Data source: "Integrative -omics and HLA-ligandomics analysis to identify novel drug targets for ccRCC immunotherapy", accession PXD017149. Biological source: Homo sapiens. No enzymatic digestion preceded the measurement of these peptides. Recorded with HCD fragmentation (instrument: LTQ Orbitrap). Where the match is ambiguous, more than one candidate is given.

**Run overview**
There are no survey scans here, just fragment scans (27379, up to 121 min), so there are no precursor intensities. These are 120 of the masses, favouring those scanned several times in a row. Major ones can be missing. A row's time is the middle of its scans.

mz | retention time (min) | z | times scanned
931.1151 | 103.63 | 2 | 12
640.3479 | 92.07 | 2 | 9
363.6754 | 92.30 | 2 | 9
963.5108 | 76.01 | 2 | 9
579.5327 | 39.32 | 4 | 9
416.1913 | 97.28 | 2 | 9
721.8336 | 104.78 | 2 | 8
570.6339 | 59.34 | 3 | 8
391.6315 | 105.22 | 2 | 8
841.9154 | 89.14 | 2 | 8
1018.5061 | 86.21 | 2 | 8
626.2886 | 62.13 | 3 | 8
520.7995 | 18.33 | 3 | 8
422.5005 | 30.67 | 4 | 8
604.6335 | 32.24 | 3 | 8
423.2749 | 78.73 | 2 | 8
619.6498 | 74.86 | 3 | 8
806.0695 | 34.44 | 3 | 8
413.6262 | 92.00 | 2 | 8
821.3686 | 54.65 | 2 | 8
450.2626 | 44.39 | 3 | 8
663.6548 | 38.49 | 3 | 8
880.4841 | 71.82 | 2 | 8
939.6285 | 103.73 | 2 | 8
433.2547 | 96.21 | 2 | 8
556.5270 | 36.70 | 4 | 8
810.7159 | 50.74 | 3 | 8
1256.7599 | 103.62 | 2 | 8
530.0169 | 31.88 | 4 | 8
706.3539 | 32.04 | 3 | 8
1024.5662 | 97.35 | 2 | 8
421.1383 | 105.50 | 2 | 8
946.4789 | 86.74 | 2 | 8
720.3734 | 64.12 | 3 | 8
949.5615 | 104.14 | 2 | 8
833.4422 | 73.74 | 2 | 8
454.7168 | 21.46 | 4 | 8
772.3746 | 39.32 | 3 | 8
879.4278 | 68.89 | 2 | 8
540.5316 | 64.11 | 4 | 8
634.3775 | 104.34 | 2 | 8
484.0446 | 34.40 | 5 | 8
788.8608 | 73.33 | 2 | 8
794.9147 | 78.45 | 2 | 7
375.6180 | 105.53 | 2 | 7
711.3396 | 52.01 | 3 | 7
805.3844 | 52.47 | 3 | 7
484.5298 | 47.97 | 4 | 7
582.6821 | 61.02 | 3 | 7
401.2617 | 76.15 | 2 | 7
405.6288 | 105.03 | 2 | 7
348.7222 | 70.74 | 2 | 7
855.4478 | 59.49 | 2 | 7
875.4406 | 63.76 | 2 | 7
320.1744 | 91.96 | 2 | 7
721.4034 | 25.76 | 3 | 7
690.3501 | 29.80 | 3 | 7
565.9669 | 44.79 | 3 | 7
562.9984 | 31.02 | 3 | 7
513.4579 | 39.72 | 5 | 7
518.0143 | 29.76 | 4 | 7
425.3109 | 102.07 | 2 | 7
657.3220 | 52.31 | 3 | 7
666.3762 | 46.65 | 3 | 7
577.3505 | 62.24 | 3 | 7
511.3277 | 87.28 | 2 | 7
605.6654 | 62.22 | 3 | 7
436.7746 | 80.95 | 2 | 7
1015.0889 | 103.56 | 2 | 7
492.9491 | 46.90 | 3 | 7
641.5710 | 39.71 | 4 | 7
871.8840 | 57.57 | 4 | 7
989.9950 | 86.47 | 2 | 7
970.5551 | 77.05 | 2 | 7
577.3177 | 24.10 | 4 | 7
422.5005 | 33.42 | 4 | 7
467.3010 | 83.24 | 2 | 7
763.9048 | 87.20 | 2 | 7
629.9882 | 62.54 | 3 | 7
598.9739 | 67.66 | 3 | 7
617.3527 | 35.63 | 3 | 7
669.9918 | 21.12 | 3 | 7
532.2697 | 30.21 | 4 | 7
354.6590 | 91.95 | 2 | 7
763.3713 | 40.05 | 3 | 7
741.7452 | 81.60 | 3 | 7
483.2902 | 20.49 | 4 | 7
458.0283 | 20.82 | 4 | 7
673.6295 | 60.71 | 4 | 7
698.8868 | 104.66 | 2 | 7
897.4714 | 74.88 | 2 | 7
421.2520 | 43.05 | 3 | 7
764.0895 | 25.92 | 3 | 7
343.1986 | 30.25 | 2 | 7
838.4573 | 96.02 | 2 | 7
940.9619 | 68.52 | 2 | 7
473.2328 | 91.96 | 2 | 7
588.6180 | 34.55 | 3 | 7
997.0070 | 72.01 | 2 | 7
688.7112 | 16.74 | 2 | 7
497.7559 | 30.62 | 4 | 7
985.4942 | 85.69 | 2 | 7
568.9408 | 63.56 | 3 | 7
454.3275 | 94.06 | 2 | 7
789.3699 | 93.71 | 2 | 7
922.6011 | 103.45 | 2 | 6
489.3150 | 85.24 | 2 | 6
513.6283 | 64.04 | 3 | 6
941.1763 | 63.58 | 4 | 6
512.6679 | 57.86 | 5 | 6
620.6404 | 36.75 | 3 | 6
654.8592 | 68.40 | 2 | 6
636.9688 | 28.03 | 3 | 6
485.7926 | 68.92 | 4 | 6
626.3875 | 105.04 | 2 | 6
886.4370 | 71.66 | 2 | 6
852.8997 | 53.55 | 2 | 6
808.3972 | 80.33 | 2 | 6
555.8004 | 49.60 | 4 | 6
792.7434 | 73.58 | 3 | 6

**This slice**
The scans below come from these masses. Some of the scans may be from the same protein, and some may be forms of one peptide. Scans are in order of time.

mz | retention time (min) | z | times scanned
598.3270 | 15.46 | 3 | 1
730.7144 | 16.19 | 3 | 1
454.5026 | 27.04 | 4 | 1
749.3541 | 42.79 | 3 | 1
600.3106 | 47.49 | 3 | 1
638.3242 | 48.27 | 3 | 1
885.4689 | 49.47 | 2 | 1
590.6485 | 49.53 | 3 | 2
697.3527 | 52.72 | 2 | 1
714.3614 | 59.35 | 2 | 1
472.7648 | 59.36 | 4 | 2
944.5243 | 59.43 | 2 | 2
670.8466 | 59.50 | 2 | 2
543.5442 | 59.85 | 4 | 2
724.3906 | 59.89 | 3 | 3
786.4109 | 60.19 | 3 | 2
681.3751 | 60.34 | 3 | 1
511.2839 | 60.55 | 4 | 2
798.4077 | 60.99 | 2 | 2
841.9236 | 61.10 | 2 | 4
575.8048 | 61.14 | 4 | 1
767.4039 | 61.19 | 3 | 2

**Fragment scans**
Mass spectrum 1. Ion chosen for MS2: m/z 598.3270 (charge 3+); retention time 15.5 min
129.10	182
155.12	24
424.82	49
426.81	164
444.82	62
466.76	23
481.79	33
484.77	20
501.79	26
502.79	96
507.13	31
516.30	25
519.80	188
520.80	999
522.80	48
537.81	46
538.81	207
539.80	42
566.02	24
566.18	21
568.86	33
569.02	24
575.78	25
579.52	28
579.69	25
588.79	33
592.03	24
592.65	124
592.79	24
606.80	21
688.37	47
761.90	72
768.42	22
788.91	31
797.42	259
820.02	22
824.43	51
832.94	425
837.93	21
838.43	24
Best match: KAAFSQEKSRRVKEE, fairly high, 90%
Source protein: STE20/SPS1-related proline-alanine-rich protein kinase (STK39, Q9UEW8)
What each peak is: 516.30 -> y8++, 688.37 -> y11++, 761.90 -> y12++, 797.42 -> y13++, 832.94 -> y14++, 788.91 -> y13-NH3++, 824.43 -> y14-NH3++, 592.65 -> precursor-NH3+++

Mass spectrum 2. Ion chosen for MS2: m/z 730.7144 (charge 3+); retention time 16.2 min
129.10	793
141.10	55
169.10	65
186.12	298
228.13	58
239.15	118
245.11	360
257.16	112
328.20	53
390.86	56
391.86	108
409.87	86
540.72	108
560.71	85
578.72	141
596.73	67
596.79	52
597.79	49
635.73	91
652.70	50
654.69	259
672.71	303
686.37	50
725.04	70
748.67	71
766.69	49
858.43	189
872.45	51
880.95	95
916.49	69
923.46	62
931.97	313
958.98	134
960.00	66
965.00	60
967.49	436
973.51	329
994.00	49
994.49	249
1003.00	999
Best match: GKAAFSQEKSRRVKEENPE, fairly high, 90%
Source protein: STE20/SPS1-related proline-alanine-rich protein kinase (STK39, Q9UEW8)
What each peak is: 245.11 -> y2, 686.37 -> y11++, 858.43 -> y14++, 931.97 -> y15++, 967.49 -> y16++, 1003.00 -> y17++, 186.12 -> b2, 257.16 -> b3, 328.20 -> b4, 916.49 -> b16++, 973.51 -> b17++, 923.46 -> y15-NH3++, 958.98 -> y16-NH3++, 994.00 -> y17-H2O++, 994.49 -> y17-NH3++, 169.10 -> b2-NH3, 239.15 -> b3-H2O, 965.00 -> b17-NH3++, 725.04 -> precursor-NH3+++

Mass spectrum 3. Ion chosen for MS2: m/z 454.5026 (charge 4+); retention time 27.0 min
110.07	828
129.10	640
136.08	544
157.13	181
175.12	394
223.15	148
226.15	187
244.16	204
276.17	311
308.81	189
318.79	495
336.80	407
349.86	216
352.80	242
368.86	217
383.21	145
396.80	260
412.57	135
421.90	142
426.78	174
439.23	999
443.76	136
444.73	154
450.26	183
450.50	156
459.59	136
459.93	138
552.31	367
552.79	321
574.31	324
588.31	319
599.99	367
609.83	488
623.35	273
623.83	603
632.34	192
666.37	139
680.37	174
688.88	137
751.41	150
Best match: [-17.0265]-QARYRLRHGAALYTR, high, 99%
Source protein: Calsyntenin-3 (CLSTN3, Q9BQT9)
What each peak is: 175.12 -> y1, 276.17 -> y2, 439.23 -> y3, 552.31 -> y4, 623.35 -> y5, 751.41 -> y7, 444.73 -> y8++, 632.34 -> b11++, 421.90 -> b11+++, 688.88 -> b12++, 459.59 -> b12+++, 552.79 -> b9-NH3++, 588.31 -> b10-NH3++, 623.83 -> b11-NH3++, 680.37 -> b12-NH3++, 110.07 -> imm(H), 136.08 -> imm(Y), 459.93 -> b12+++ isotope

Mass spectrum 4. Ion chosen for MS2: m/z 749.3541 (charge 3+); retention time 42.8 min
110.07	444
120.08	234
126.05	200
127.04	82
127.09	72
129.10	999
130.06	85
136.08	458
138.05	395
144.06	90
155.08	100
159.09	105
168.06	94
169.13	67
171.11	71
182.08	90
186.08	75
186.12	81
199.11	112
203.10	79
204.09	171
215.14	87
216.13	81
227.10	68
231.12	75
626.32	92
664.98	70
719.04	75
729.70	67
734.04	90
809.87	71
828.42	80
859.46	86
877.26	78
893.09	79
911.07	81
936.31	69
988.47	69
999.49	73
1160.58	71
Best match: no peptide assigned

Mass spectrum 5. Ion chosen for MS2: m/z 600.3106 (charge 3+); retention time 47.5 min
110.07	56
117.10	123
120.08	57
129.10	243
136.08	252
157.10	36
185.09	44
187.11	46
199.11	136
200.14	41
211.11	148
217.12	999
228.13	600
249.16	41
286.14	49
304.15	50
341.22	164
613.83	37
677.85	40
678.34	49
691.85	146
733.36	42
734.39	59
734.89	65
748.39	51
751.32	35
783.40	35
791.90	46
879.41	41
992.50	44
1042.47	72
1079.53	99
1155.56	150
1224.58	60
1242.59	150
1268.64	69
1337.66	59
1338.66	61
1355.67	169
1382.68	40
Best match: VQLYKMRNGYELSPT, fairly high, 90%
Source protein: Proteasome subunit beta type-2 (PSMB2, P49721)
What each peak is: 217.12 -> y2, 304.15 -> y3, 228.13 -> b2, 341.22 -> b3, 1382.68 -> b11, 691.85 -> b11++, 748.39 -> b12++, 791.90 -> b13++, 199.11 -> y2-H2O, 286.14 -> y3-H2O, 211.11 -> b2-NH3, 200.14 -> a2, 157.10 -> internal SP-CO, 185.09 -> internal SP, 136.08 -> imm(Y)

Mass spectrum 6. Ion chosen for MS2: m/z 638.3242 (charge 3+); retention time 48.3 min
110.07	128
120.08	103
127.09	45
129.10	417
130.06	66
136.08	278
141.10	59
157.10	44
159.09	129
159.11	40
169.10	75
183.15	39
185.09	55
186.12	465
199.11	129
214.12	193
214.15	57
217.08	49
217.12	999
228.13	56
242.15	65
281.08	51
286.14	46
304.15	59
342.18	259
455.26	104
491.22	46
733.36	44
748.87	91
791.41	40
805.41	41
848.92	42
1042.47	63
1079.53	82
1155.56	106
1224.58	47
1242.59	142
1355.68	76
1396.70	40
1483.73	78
Against scan 5, the neutral mass is about 114.04 Da heavier. The peaks in common include scan 5's y2 and y3. Shifted by that mass, divided by the ion's charge: that scan's b2 to 342.18 (b3 here), b3 to 455.26 (b4 here), b11++ to 748.87 (b12++ here), b12++ to 805.41 (b13++ here), b13++ to 848.92 (b14++ here).
Best match: NVQLYKMRNGYELSPT, fairly high, 90%
Source protein: Proteasome subunit beta type-2 (PSMB2, P49721)
What each peak is: 217.12 -> y2, 304.15 -> y3, 214.12 -> b2, 342.18 -> b3, 455.26 -> b4, 748.87 -> b12++, 805.41 -> b13++, 848.92 -> b14++, 199.11 -> y2-H2O, 286.14 -> y3-H2O, 186.12 -> a2, 157.10 -> internal SP-CO, 185.09 -> internal SP, 214.15 -> internal QL-CO, 228.13 -> internal VQ, 242.15 -> internal QL, 136.08 -> imm(Y)

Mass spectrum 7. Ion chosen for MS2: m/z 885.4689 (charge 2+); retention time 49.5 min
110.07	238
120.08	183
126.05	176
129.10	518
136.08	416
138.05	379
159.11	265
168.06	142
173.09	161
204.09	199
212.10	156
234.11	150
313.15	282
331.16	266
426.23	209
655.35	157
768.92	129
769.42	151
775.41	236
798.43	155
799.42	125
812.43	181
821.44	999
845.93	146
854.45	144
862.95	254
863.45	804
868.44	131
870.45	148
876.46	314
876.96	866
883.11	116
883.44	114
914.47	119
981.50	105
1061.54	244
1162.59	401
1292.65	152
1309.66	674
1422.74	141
Best match: ATGTIFTFRSARLNSQ, fairly high, 90%
Source protein: Plasma serine protease inhibitor (SERPINA5, P05154)
What each peak is: 234.11 -> y2, 775.41 -> y7, 799.42 -> y14++, 173.09 -> b2, 331.16 -> b4, 655.35 -> b12++, 768.92 -> b14++, 812.43 -> b15++, 914.47 -> y8-NH3, 1061.54 -> y9-NH3, 1162.59 -> y10-NH3, 1309.66 -> y11-NH3, 1422.74 -> y12-NH3, 212.10 -> b3-H2O, 313.15 -> b4-H2O, 426.23 -> b5-H2O, 876.46 -> precursor-H2O++, 876.96 -> precursor-NH3++, 120.08 -> imm(F), 769.42 -> b14++ isotope

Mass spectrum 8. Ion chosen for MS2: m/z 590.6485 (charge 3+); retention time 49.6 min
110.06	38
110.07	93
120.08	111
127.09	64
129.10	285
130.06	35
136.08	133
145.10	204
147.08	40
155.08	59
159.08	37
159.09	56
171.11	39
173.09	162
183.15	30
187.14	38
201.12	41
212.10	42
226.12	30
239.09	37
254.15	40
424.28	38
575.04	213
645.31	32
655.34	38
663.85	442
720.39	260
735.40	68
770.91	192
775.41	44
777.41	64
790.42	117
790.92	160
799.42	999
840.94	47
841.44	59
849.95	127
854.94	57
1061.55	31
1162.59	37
The same neutral mass as scan 7, at another charge and at about the same time. The peaks in common include scan 7's b2, y7 and y14++.
Best match: ATGTIFTFRSARLNSQ, fairly high, 90%
Source protein: Plasma serine protease inhibitor (SERPINA5, P05154)
What each peak is: 147.08 -> y1, 775.41 -> y7, 663.85 -> y11++, 720.39 -> y12++, 770.91 -> y13++, 799.42 -> y14++, 849.95 -> y15++, 173.09 -> b2, 1061.55 -> y9-NH3, 1162.59 -> y10-NH3, 655.34 -> y11-NH3++, 790.42 -> y14-H2O++, 790.92 -> y14-NH3++, 840.94 -> y15-H2O++, 155.08 -> b2-H2O, 212.10 -> b3-H2O, 145.10 -> a2, 159.08 -> internal TG, 120.08 -> imm(F), 841.44 -> y15-H2O++ isotope

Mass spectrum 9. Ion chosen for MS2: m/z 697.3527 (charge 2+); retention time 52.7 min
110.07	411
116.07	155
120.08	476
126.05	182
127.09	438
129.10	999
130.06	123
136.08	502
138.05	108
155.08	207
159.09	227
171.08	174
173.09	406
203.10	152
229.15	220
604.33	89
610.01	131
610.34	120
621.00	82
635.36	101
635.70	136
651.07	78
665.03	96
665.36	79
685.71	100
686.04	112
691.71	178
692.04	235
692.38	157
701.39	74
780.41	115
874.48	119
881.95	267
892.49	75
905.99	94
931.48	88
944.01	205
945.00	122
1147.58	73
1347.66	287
Best match: YDLAEIQAVFAGP, medium, 65%; something unlisted, very low, 35%
Source protein: Semaphorin-4G (SEMA4G, Q9NTN9), if the peptide is right
What each peak is: 116.07 -> y1, 173.09 -> y2, 931.48 -> y9, 155.08 -> y2-H2O, 120.08 -> imm(F), 136.08 -> imm(Y)

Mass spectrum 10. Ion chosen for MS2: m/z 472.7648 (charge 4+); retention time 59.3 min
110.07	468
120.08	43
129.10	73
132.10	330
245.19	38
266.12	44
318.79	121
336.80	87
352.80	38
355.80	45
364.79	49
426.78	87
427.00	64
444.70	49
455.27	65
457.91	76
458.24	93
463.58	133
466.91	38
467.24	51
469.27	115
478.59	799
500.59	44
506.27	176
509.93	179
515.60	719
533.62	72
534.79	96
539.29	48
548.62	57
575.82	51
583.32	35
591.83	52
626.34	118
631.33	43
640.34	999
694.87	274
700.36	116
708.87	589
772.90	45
Best match: ERPRLWVMPNHQVLL, high, 99%
Source protein: Proline-rich acidic protein 1 (PRAP1, Q96NZ9)
What each peak is: 132.10 -> y1, 245.19 -> y2, 469.27 -> b7++, 534.79 -> b8++, 583.32 -> b9++, 640.34 -> b10++, 708.87 -> b11++, 772.90 -> b12++, 515.60 -> b12+++, 548.62 -> b13+++, 631.33 -> b10-H2O++, 700.36 -> b11-NH3++, 266.12 -> internal HQ, 110.07 -> imm(H)

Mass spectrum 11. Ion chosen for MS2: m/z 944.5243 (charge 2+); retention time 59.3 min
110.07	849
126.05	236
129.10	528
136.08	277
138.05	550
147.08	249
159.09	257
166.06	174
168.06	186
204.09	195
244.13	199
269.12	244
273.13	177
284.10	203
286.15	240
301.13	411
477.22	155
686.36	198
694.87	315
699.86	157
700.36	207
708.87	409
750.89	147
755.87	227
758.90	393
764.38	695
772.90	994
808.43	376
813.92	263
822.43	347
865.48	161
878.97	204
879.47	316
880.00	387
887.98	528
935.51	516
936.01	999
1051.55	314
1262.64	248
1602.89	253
Best match: ERPRLWVMPNHQVLL, fairly high, 90%
Source protein: Proline-rich acidic protein 1 (PRAP1, Q96NZ9)
What each peak is: 1602.89 -> y13, 880.00 -> y14++, 286.15 -> b2, 708.87 -> b11++, 772.90 -> b12++, 822.43 -> b13++, 878.97 -> b14++, 269.12 -> b2-NH3, 1051.55 -> b8-NH3, 1262.64 -> b10-NH3, 699.86 -> b11-H2O++, 700.36 -> b11-NH3++, 764.38 -> b12-NH3++, 813.92 -> b13-NH3++, 935.51 -> precursor-H2O++, 936.01 -> precursor-NH3++, 477.22 -> internal PNHQ, 110.07 -> imm(H), 159.09 -> imm(W), 879.47 -> b14++ isotope

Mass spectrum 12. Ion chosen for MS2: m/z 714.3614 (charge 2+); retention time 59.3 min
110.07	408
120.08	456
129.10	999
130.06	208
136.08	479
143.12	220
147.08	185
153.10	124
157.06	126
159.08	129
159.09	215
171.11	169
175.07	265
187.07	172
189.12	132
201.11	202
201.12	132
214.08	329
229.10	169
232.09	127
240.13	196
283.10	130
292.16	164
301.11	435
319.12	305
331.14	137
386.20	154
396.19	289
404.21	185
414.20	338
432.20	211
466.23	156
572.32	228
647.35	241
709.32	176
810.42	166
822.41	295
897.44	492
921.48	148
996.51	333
Best match: SSGSLVSYKSWGIG, high, 99%
Source protein: Lithostathine-1-alpha (REG1A, P05451)
What each peak is: 189.12 -> y2, 647.35 -> y6, 810.42 -> y7, 897.44 -> y8, 175.07 -> b2, 232.09 -> b3, 319.12 -> b4, 432.20 -> b5, 171.11 -> y2-H2O, 157.06 -> b2-H2O, 214.08 -> b3-H2O, 301.11 -> b4-H2O, 414.20 -> b5-H2O, 147.08 -> a2, 404.21 -> a5, 201.12 -> internal SL, 292.16 -> internal YK, 331.14 -> internal SWG, 466.23 -> internal SYKS, 136.08 -> imm(Y), 159.09 -> imm(W)

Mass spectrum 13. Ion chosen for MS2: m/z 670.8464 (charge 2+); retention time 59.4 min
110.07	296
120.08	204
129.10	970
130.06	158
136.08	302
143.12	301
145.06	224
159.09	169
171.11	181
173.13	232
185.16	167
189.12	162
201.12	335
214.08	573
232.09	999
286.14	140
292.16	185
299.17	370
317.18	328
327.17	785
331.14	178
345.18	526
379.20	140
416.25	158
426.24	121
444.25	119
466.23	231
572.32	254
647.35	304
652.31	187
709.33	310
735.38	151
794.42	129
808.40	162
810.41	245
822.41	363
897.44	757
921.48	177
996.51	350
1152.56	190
Compared with scan 12, this peptide measures about 87.03 Da lighter. Recurring here: that scan's y2, y6, y7 and y8. Moved by the same mass: scan 12's b3 to 145.06 (b2 here), b4 to 232.09 (b3 here), b5 to 345.18 (b4 here).
Best match: SGSLVSYKSWGIG, high, 99%
Source protein: Lithostathine-1-alpha (REG1A, P05451)
What each peak is: 189.12 -> y2, 647.35 -> y6, 810.41 -> y7, 897.44 -> y8, 996.51 -> y9, 145.06 -> b2, 232.09 -> b3, 345.18 -> b4, 1152.56 -> b11, 171.11 -> y2-H2O, 214.08 -> b3-H2O, 327.17 -> b4-H2O, 426.24 -> b5-H2O, 317.18 -> a4, 173.13 -> internal SL-CO, 201.12 -> internal SL, 292.16 -> internal YK, 331.14 -> internal SWG, 379.20 -> internal SYK, 466.23 -> internal SYKS, 136.08 -> imm(Y), 159.09 -> imm(W)

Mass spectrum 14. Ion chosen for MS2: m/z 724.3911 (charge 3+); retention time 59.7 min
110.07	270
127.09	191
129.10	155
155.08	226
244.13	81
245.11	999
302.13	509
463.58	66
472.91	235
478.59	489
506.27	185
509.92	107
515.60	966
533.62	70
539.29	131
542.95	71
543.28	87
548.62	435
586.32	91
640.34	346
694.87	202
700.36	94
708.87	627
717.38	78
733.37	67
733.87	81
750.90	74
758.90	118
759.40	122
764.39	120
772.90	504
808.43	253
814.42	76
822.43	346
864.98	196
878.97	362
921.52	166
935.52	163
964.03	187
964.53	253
Against scan 11, this peptide measures about 283.12 Da heavier. The peaks in common include scan 11's b11++, b12++, b13++ and b14++.
Best match: ERPRLWVMPNHQVLLGPE, fairly high, 90%
Source protein: Proline-rich acidic protein 1 (PRAP1, Q96NZ9)
What each peak is: 245.11 -> y2, 302.13 -> y3, 640.34 -> b10++, 708.87 -> b11++, 772.90 -> b12++, 822.43 -> b13++, 878.97 -> b14++, 935.52 -> b15++, 964.03 -> b16++, 700.36 -> b11-NH3++, 764.39 -> b12-NH3++, 127.09 -> internal GP-CO, 155.08 -> internal GP, 110.07 -> imm(H), 964.53 -> b16++ isotope

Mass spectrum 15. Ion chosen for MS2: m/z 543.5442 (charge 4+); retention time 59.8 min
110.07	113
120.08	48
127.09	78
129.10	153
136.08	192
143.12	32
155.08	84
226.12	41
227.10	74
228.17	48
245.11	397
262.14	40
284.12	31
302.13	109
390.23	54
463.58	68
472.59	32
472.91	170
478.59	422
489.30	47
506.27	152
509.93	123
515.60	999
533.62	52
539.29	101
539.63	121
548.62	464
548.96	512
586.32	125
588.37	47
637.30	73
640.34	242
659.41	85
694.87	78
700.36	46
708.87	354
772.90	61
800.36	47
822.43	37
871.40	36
The same neutral mass as scan 14, at another charge and at about the same time. The peaks in common include that scan's b10++, b11++, b12++, b13++, y2 and y3.
Best match: ERPRLWVMPNHQVLLGPE, fairly high, 90%
Source protein: Proline-rich acidic protein 1 (PRAP1, Q96NZ9)
What each peak is: 245.11 -> y2, 302.13 -> y3, 640.34 -> b10++, 708.87 -> b11++, 472.91 -> b11+++, 772.90 -> b12++, 515.60 -> b12+++, 822.43 -> b13++, 548.62 -> b13+++, 586.32 -> b14+++, 227.10 -> y2-H2O, 284.12 -> y3-H2O, 700.36 -> b11-NH3++, 539.29 -> precursor-NH3++++, 127.09 -> internal GP-CO, 155.08 -> internal GP, 110.07 -> imm(H), 548.96 -> b13+++ isotope

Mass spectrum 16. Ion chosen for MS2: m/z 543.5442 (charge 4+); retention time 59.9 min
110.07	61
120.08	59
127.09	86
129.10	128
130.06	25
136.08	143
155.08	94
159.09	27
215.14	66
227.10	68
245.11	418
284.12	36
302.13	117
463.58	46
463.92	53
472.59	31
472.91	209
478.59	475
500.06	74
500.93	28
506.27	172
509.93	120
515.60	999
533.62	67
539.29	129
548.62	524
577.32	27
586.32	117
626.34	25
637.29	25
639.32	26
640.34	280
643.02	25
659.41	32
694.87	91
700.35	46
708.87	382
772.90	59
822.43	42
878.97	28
Same precursor as scan 15 and at about the same time. Shared peaks include scan 15's b11+++, b12++, b12+++, b13++, b13+++, b14+++, y2 and y3.
Best match: ERPRLWVMPNHQVLLGPE, fairly high, 90%
Source protein: Proline-rich acidic protein 1 (PRAP1, Q96NZ9)
What each peak is: 245.11 -> y2, 302.13 -> y3, 640.34 -> b10++, 708.87 -> b11++, 472.91 -> b11+++, 772.90 -> b12++, 515.60 -> b12+++, 822.43 -> b13++, 548.62 -> b13+++, 878.97 -> b14++, 586.32 -> b14+++, 643.02 -> b16+++, 227.10 -> y2-H2O, 284.12 -> y3-H2O, 700.35 -> b11-NH3++, 539.29 -> precursor-NH3++++, 127.09 -> internal GP-CO, 155.08 -> internal GP, 110.07 -> imm(H), 159.09 -> imm(W)

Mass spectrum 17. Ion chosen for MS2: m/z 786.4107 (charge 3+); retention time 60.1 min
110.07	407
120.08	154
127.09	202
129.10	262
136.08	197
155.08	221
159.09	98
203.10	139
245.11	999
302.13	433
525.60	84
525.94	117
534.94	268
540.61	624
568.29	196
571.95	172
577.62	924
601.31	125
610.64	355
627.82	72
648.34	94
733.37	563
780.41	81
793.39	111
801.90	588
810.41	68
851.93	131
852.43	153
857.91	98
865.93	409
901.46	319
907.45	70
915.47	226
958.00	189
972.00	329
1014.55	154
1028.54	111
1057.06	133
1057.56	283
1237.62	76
Compared with scan 14, this peptide measures about 186.06 Da heavier. Shared peaks include that scan's y2 and y3. Shifted by that mass, divided by the ion's charge: scan 14's b10++ to 733.37 (b12++ here), b11++ to 801.90 (b13++ here), b12++ to 865.93 (b14++ here), b13++ to 915.47 (b15++ here), b14++ to 972.00 (b16++ here).
Best match: GEERPRLWVMPNHQVLLGPE, fairly high, 90%
Source protein: Proline-rich acidic protein 1 (PRAP1, Q96NZ9)
What each peak is: 245.11 -> y2, 302.13 -> y3, 627.82 -> b10++, 733.37 -> b12++, 801.90 -> b13++, 865.93 -> b14++, 915.47 -> b15++, 972.00 -> b16++, 1028.54 -> b17++, 1057.06 -> b18++, 1237.62 -> b10-NH3, 793.39 -> b13-NH3++, 780.41 -> precursor-H2O+++, 127.09 -> internal GP-CO, 155.08 -> internal GP, 110.07 -> imm(H), 159.09 -> imm(W), 1057.56 -> b18++ isotope

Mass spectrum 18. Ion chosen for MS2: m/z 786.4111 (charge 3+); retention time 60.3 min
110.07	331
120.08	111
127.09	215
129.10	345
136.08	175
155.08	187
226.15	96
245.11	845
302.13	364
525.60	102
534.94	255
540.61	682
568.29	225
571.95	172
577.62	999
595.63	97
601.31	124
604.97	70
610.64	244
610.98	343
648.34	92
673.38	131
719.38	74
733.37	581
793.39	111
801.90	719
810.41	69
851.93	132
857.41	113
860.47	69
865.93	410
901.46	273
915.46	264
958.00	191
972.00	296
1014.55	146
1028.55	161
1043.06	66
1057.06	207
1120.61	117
Same precursor as scan 17 and at about the same time. The peaks in common include that scan's b13++, b14++, b15++, b16++, b17++, b18++, y2 and y3.
Best match: GEERPRLWVMPNHQVLLGPE, fairly high, 90%
Source protein: Proline-rich acidic protein 1 (PRAP1, Q96NZ9)
What each peak is: 245.11 -> y2, 302.13 -> y3, 733.37 -> b12++, 801.90 -> b13++, 865.93 -> b14++, 915.46 -> b15++, 972.00 -> b16++, 1028.55 -> b17++, 1057.06 -> b18++, 793.39 -> b13-NH3++, 857.41 -> b14-NH3++, 127.09 -> internal GP-CO, 155.08 -> internal GP, 110.07 -> imm(H)

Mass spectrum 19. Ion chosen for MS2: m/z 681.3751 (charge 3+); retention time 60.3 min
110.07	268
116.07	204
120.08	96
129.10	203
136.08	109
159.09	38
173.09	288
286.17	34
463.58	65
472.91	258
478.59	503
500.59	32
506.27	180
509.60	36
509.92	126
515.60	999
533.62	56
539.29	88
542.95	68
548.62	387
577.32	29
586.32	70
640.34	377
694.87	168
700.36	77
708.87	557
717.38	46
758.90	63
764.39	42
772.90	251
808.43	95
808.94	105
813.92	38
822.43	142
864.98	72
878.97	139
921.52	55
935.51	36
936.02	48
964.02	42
Against scan 15, this peptide measures about 129.04 Da lighter. Shared peaks include that scan's b10++, b11++, b12++ and b13++. Moved by the same mass: that scan's y2 to 116.07 (y1 here), y3 to 173.09 (y2 here).
Best match: ERPRLWVMPNHQVLLGP, fairly high, 90%
Source protein: Proline-rich acidic protein 1 (PRAP1, Q96NZ9)
What each peak is: 116.07 -> y1, 173.09 -> y2, 286.17 -> y3, 640.34 -> b10++, 708.87 -> b11++, 772.90 -> b12++, 822.43 -> b13++, 878.97 -> b14++, 935.51 -> b15++, 964.02 -> b16++, 700.36 -> b11-NH3++, 764.39 -> b12-NH3++, 813.92 -> b13-NH3++, 110.07 -> imm(H), 159.09 -> imm(W), 936.02 -> b15++ isotope

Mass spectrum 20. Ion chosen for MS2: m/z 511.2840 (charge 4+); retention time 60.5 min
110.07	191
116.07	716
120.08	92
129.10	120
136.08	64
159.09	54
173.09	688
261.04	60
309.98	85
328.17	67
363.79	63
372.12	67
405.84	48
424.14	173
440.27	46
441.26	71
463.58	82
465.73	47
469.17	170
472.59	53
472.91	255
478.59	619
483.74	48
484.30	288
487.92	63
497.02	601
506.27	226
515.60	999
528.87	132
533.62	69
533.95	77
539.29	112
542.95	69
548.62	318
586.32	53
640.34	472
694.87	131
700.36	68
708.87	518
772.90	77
The same neutral mass as scan 19, in a different charge state and at about the same time. The peaks in common include that scan's b10++, b11++, b12++, y1 and y2.
Best match: ERPRLWVMPNHQVLLGP, fairly high, 90%
Source protein: Proline-rich acidic protein 1 (PRAP1, Q96NZ9)
What each peak is: 116.07 -> y1, 173.09 -> y2, 640.34 -> b10++, 708.87 -> b11++, 472.91 -> b11+++, 772.90 -> b12++, 515.60 -> b12+++, 548.62 -> b13+++, 586.32 -> b14+++, 700.36 -> b11-NH3++, 110.07 -> imm(H), 159.09 -> imm(W)

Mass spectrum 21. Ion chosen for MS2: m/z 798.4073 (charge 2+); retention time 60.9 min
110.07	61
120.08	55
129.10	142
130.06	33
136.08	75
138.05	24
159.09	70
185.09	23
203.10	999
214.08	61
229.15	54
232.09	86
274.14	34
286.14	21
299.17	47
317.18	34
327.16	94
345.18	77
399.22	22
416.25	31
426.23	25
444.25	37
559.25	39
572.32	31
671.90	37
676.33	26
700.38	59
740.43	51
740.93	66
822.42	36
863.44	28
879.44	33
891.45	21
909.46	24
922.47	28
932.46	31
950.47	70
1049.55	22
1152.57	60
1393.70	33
Relative to scan 13, the neutral mass is about 255.12 Da heavier. Shared peaks include scan 13's b3, b4 and b11.
Best match: SGSLVSYKSWGIGAPS, high, 99%
Source protein: Lithostathine-1-alpha (REG1A, P05451)
What each peak is: 203.10 -> y2, 274.14 -> y3, 232.09 -> b3, 345.18 -> b4, 444.25 -> b5, 909.46 -> b9, 1152.57 -> b11, 1393.70 -> b14, 185.09 -> y2-H2O, 214.08 -> b3-H2O, 327.16 -> b4-H2O, 426.23 -> b5-H2O, 676.33 -> b7-H2O, 891.45 -> b9-H2O, 317.18 -> a4, 416.25 -> a5, 299.17 -> internal GIGA, 136.08 -> imm(Y), 159.09 -> imm(W)

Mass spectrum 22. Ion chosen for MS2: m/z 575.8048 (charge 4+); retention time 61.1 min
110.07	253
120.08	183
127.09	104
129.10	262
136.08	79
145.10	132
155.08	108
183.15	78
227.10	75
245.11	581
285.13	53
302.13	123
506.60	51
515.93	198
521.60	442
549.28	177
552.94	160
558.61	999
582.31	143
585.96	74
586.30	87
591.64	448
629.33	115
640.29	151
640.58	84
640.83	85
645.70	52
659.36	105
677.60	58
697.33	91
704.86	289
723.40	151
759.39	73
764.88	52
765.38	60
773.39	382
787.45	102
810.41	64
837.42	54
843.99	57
Compared with scan 17, this peptide measures about 57.02 Da lighter. Shared peaks include that scan's y2 and y3. Shifted by that mass, divided by the ion's charge: scan 17's b12++ to 704.86 (b11++ here), b13++ to 773.39 (b12++ here), b14++ to 837.42 (b13++ here).
Best match: EERPRLWVMPNHQVLLGPE, fairly high, 90%
Source protein: Proline-rich acidic protein 1 (PRAP1, Q96NZ9)
What each peak is: 245.11 -> y2, 302.13 -> y3, 704.86 -> b11++, 773.39 -> b12++, 515.93 -> b12+++, 837.42 -> b13++, 558.61 -> b13+++, 591.64 -> b14+++, 629.33 -> b15+++, 227.10 -> y2-H2O, 764.88 -> b12-NH3++, 127.09 -> internal GP-CO, 155.08 -> internal GP, 110.07 -> imm(H), 765.38 -> b12-NH3++ isotope

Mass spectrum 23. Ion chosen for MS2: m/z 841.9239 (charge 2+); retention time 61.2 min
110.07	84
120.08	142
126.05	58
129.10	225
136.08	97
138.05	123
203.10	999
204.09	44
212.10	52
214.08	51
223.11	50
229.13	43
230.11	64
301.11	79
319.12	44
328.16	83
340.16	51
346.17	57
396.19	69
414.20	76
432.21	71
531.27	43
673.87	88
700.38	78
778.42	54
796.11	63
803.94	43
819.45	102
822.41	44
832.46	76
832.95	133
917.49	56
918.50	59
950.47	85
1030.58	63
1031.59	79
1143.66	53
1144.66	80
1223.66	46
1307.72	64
Relative to scan 21, this peptide measures about 87.03 Da heavier. Recurring here: that scan's y2. Shifted by that mass: that scan's b3 to 319.12 (b4 here), b4 to 432.21 (b5 here), b5 to 531.27 (b6 here).
Best match: SSGSLVSYKSWGIGAPS, fairly high, 90%
Source protein: Lithostathine-1-alpha (REG1A, P05451)
What each peak is: 203.10 -> y2, 319.12 -> b4, 432.21 -> b5, 531.27 -> b6, 673.87 -> y13-H2O++, 214.08 -> b3-H2O, 301.11 -> b4-H2O, 414.20 -> b5-H2O, 136.08 -> imm(Y)

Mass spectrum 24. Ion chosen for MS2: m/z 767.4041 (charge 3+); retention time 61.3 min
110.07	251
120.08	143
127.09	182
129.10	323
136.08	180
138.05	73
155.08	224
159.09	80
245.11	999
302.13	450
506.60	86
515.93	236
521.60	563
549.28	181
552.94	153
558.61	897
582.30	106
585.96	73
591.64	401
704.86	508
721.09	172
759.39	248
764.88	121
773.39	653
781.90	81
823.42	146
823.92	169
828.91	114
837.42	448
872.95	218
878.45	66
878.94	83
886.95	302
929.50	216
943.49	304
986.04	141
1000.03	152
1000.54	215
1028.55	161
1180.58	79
Same neutral mass as scan 22, at another charge and at about the same time. Shared peaks include that scan's b11++, b12++, b13++, y2 and y3.
Best match: EERPRLWVMPNHQVLLGPE, fairly high, 90%
Source protein: Proline-rich acidic protein 1 (PRAP1, Q96NZ9)
What each peak is: 245.11 -> y2, 302.13 -> y3, 704.86 -> b11++, 773.39 -> b12++, 837.42 -> b13++, 886.95 -> b14++, 943.49 -> b15++, 1000.03 -> b16++, 1028.55 -> b17++, 1180.58 -> b9-NH3, 764.88 -> b12-NH3++, 828.91 -> b13-NH3++, 878.45 -> b14-NH3++, 127.09 -> internal GP-CO, 155.08 -> internal GP, 110.07 -> imm(H), 159.09 -> imm(W), 878.94 -> b14-NH3++ isotope, 1000.54 -> b16++ isotope

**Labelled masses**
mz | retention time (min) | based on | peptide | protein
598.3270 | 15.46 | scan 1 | KAAFSQEKSRRVKEE | STK39
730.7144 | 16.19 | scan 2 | GKAAFSQEKSRRVKEENPE | STK39
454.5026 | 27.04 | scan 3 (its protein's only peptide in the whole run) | [-17.0265]-QARYRLRHGAALYTR | CLSTN3 (rests on one peptide)
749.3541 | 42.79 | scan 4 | unknown | -
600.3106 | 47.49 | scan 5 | VQLYKMRNGYELSPT | PSMB2
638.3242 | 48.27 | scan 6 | NVQLYKMRNGYELSPT | PSMB2
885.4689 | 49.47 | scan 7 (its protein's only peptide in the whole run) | ATGTIFTFRSARLNSQ | SERPINA5 (rests on one peptide)
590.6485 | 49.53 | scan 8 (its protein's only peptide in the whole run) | ATGTIFTFRSARLNSQ | SERPINA5 (rests on one peptide)
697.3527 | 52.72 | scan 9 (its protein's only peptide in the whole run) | YDLAEIQAVFAGP (uncertain) | SEMA4G, if the peptide is right (rests on one peptide)
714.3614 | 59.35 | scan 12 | SSGSLVSYKSWGIG | REG1A
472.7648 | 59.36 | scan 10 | ERPRLWVMPNHQVLL | PRAP1
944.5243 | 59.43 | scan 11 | ERPRLWVMPNHQVLL | PRAP1
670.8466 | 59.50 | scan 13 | SGSLVSYKSWGIG | REG1A
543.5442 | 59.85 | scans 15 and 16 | ERPRLWVMPNHQVLLGPE | PRAP1
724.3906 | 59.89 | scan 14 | ERPRLWVMPNHQVLLGPE | PRAP1
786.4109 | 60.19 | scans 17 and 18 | GEERPRLWVMPNHQVLLGPE | PRAP1
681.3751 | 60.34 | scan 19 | ERPRLWVMPNHQVLLGP | PRAP1
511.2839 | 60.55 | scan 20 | ERPRLWVMPNHQVLLGP | PRAP1
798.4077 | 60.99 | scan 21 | SGSLVSYKSWGIGAPS | REG1A
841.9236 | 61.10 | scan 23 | SSGSLVSYKSWGIGAPS | REG1A
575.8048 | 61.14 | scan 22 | EERPRLWVMPNHQVLLGPE | PRAP1
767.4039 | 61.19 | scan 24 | EERPRLWVMPNHQVLLGPE | PRAP1

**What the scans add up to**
- Scans 1 and 2: 2 peptides of STE20/SPS1-related proline-alanine-rich protein kinase (STK39, Q9UEW8). These scans cover residues 396-414 of its 545 residues.
- Scans 5 and 6: 2 peptides of Proteasome subunit beta type-2 (PSMB2, P49721). These scans cover residues 63-78 of its 201 residues.
- Scans 10, 11, 14, 15, 16, 17, 18, 19, 20, 22 and 24: 5 peptides of Proline-rich acidic protein 1 (PRAP1, Q96NZ9). These scans cover residues 122-141 of its 151 residues.
- Scans 12, 13, 21 and 23: 4 peptides of Lithostathine-1-alpha (REG1A, P05451). These scans cover residues 114-130 of its 166 residues.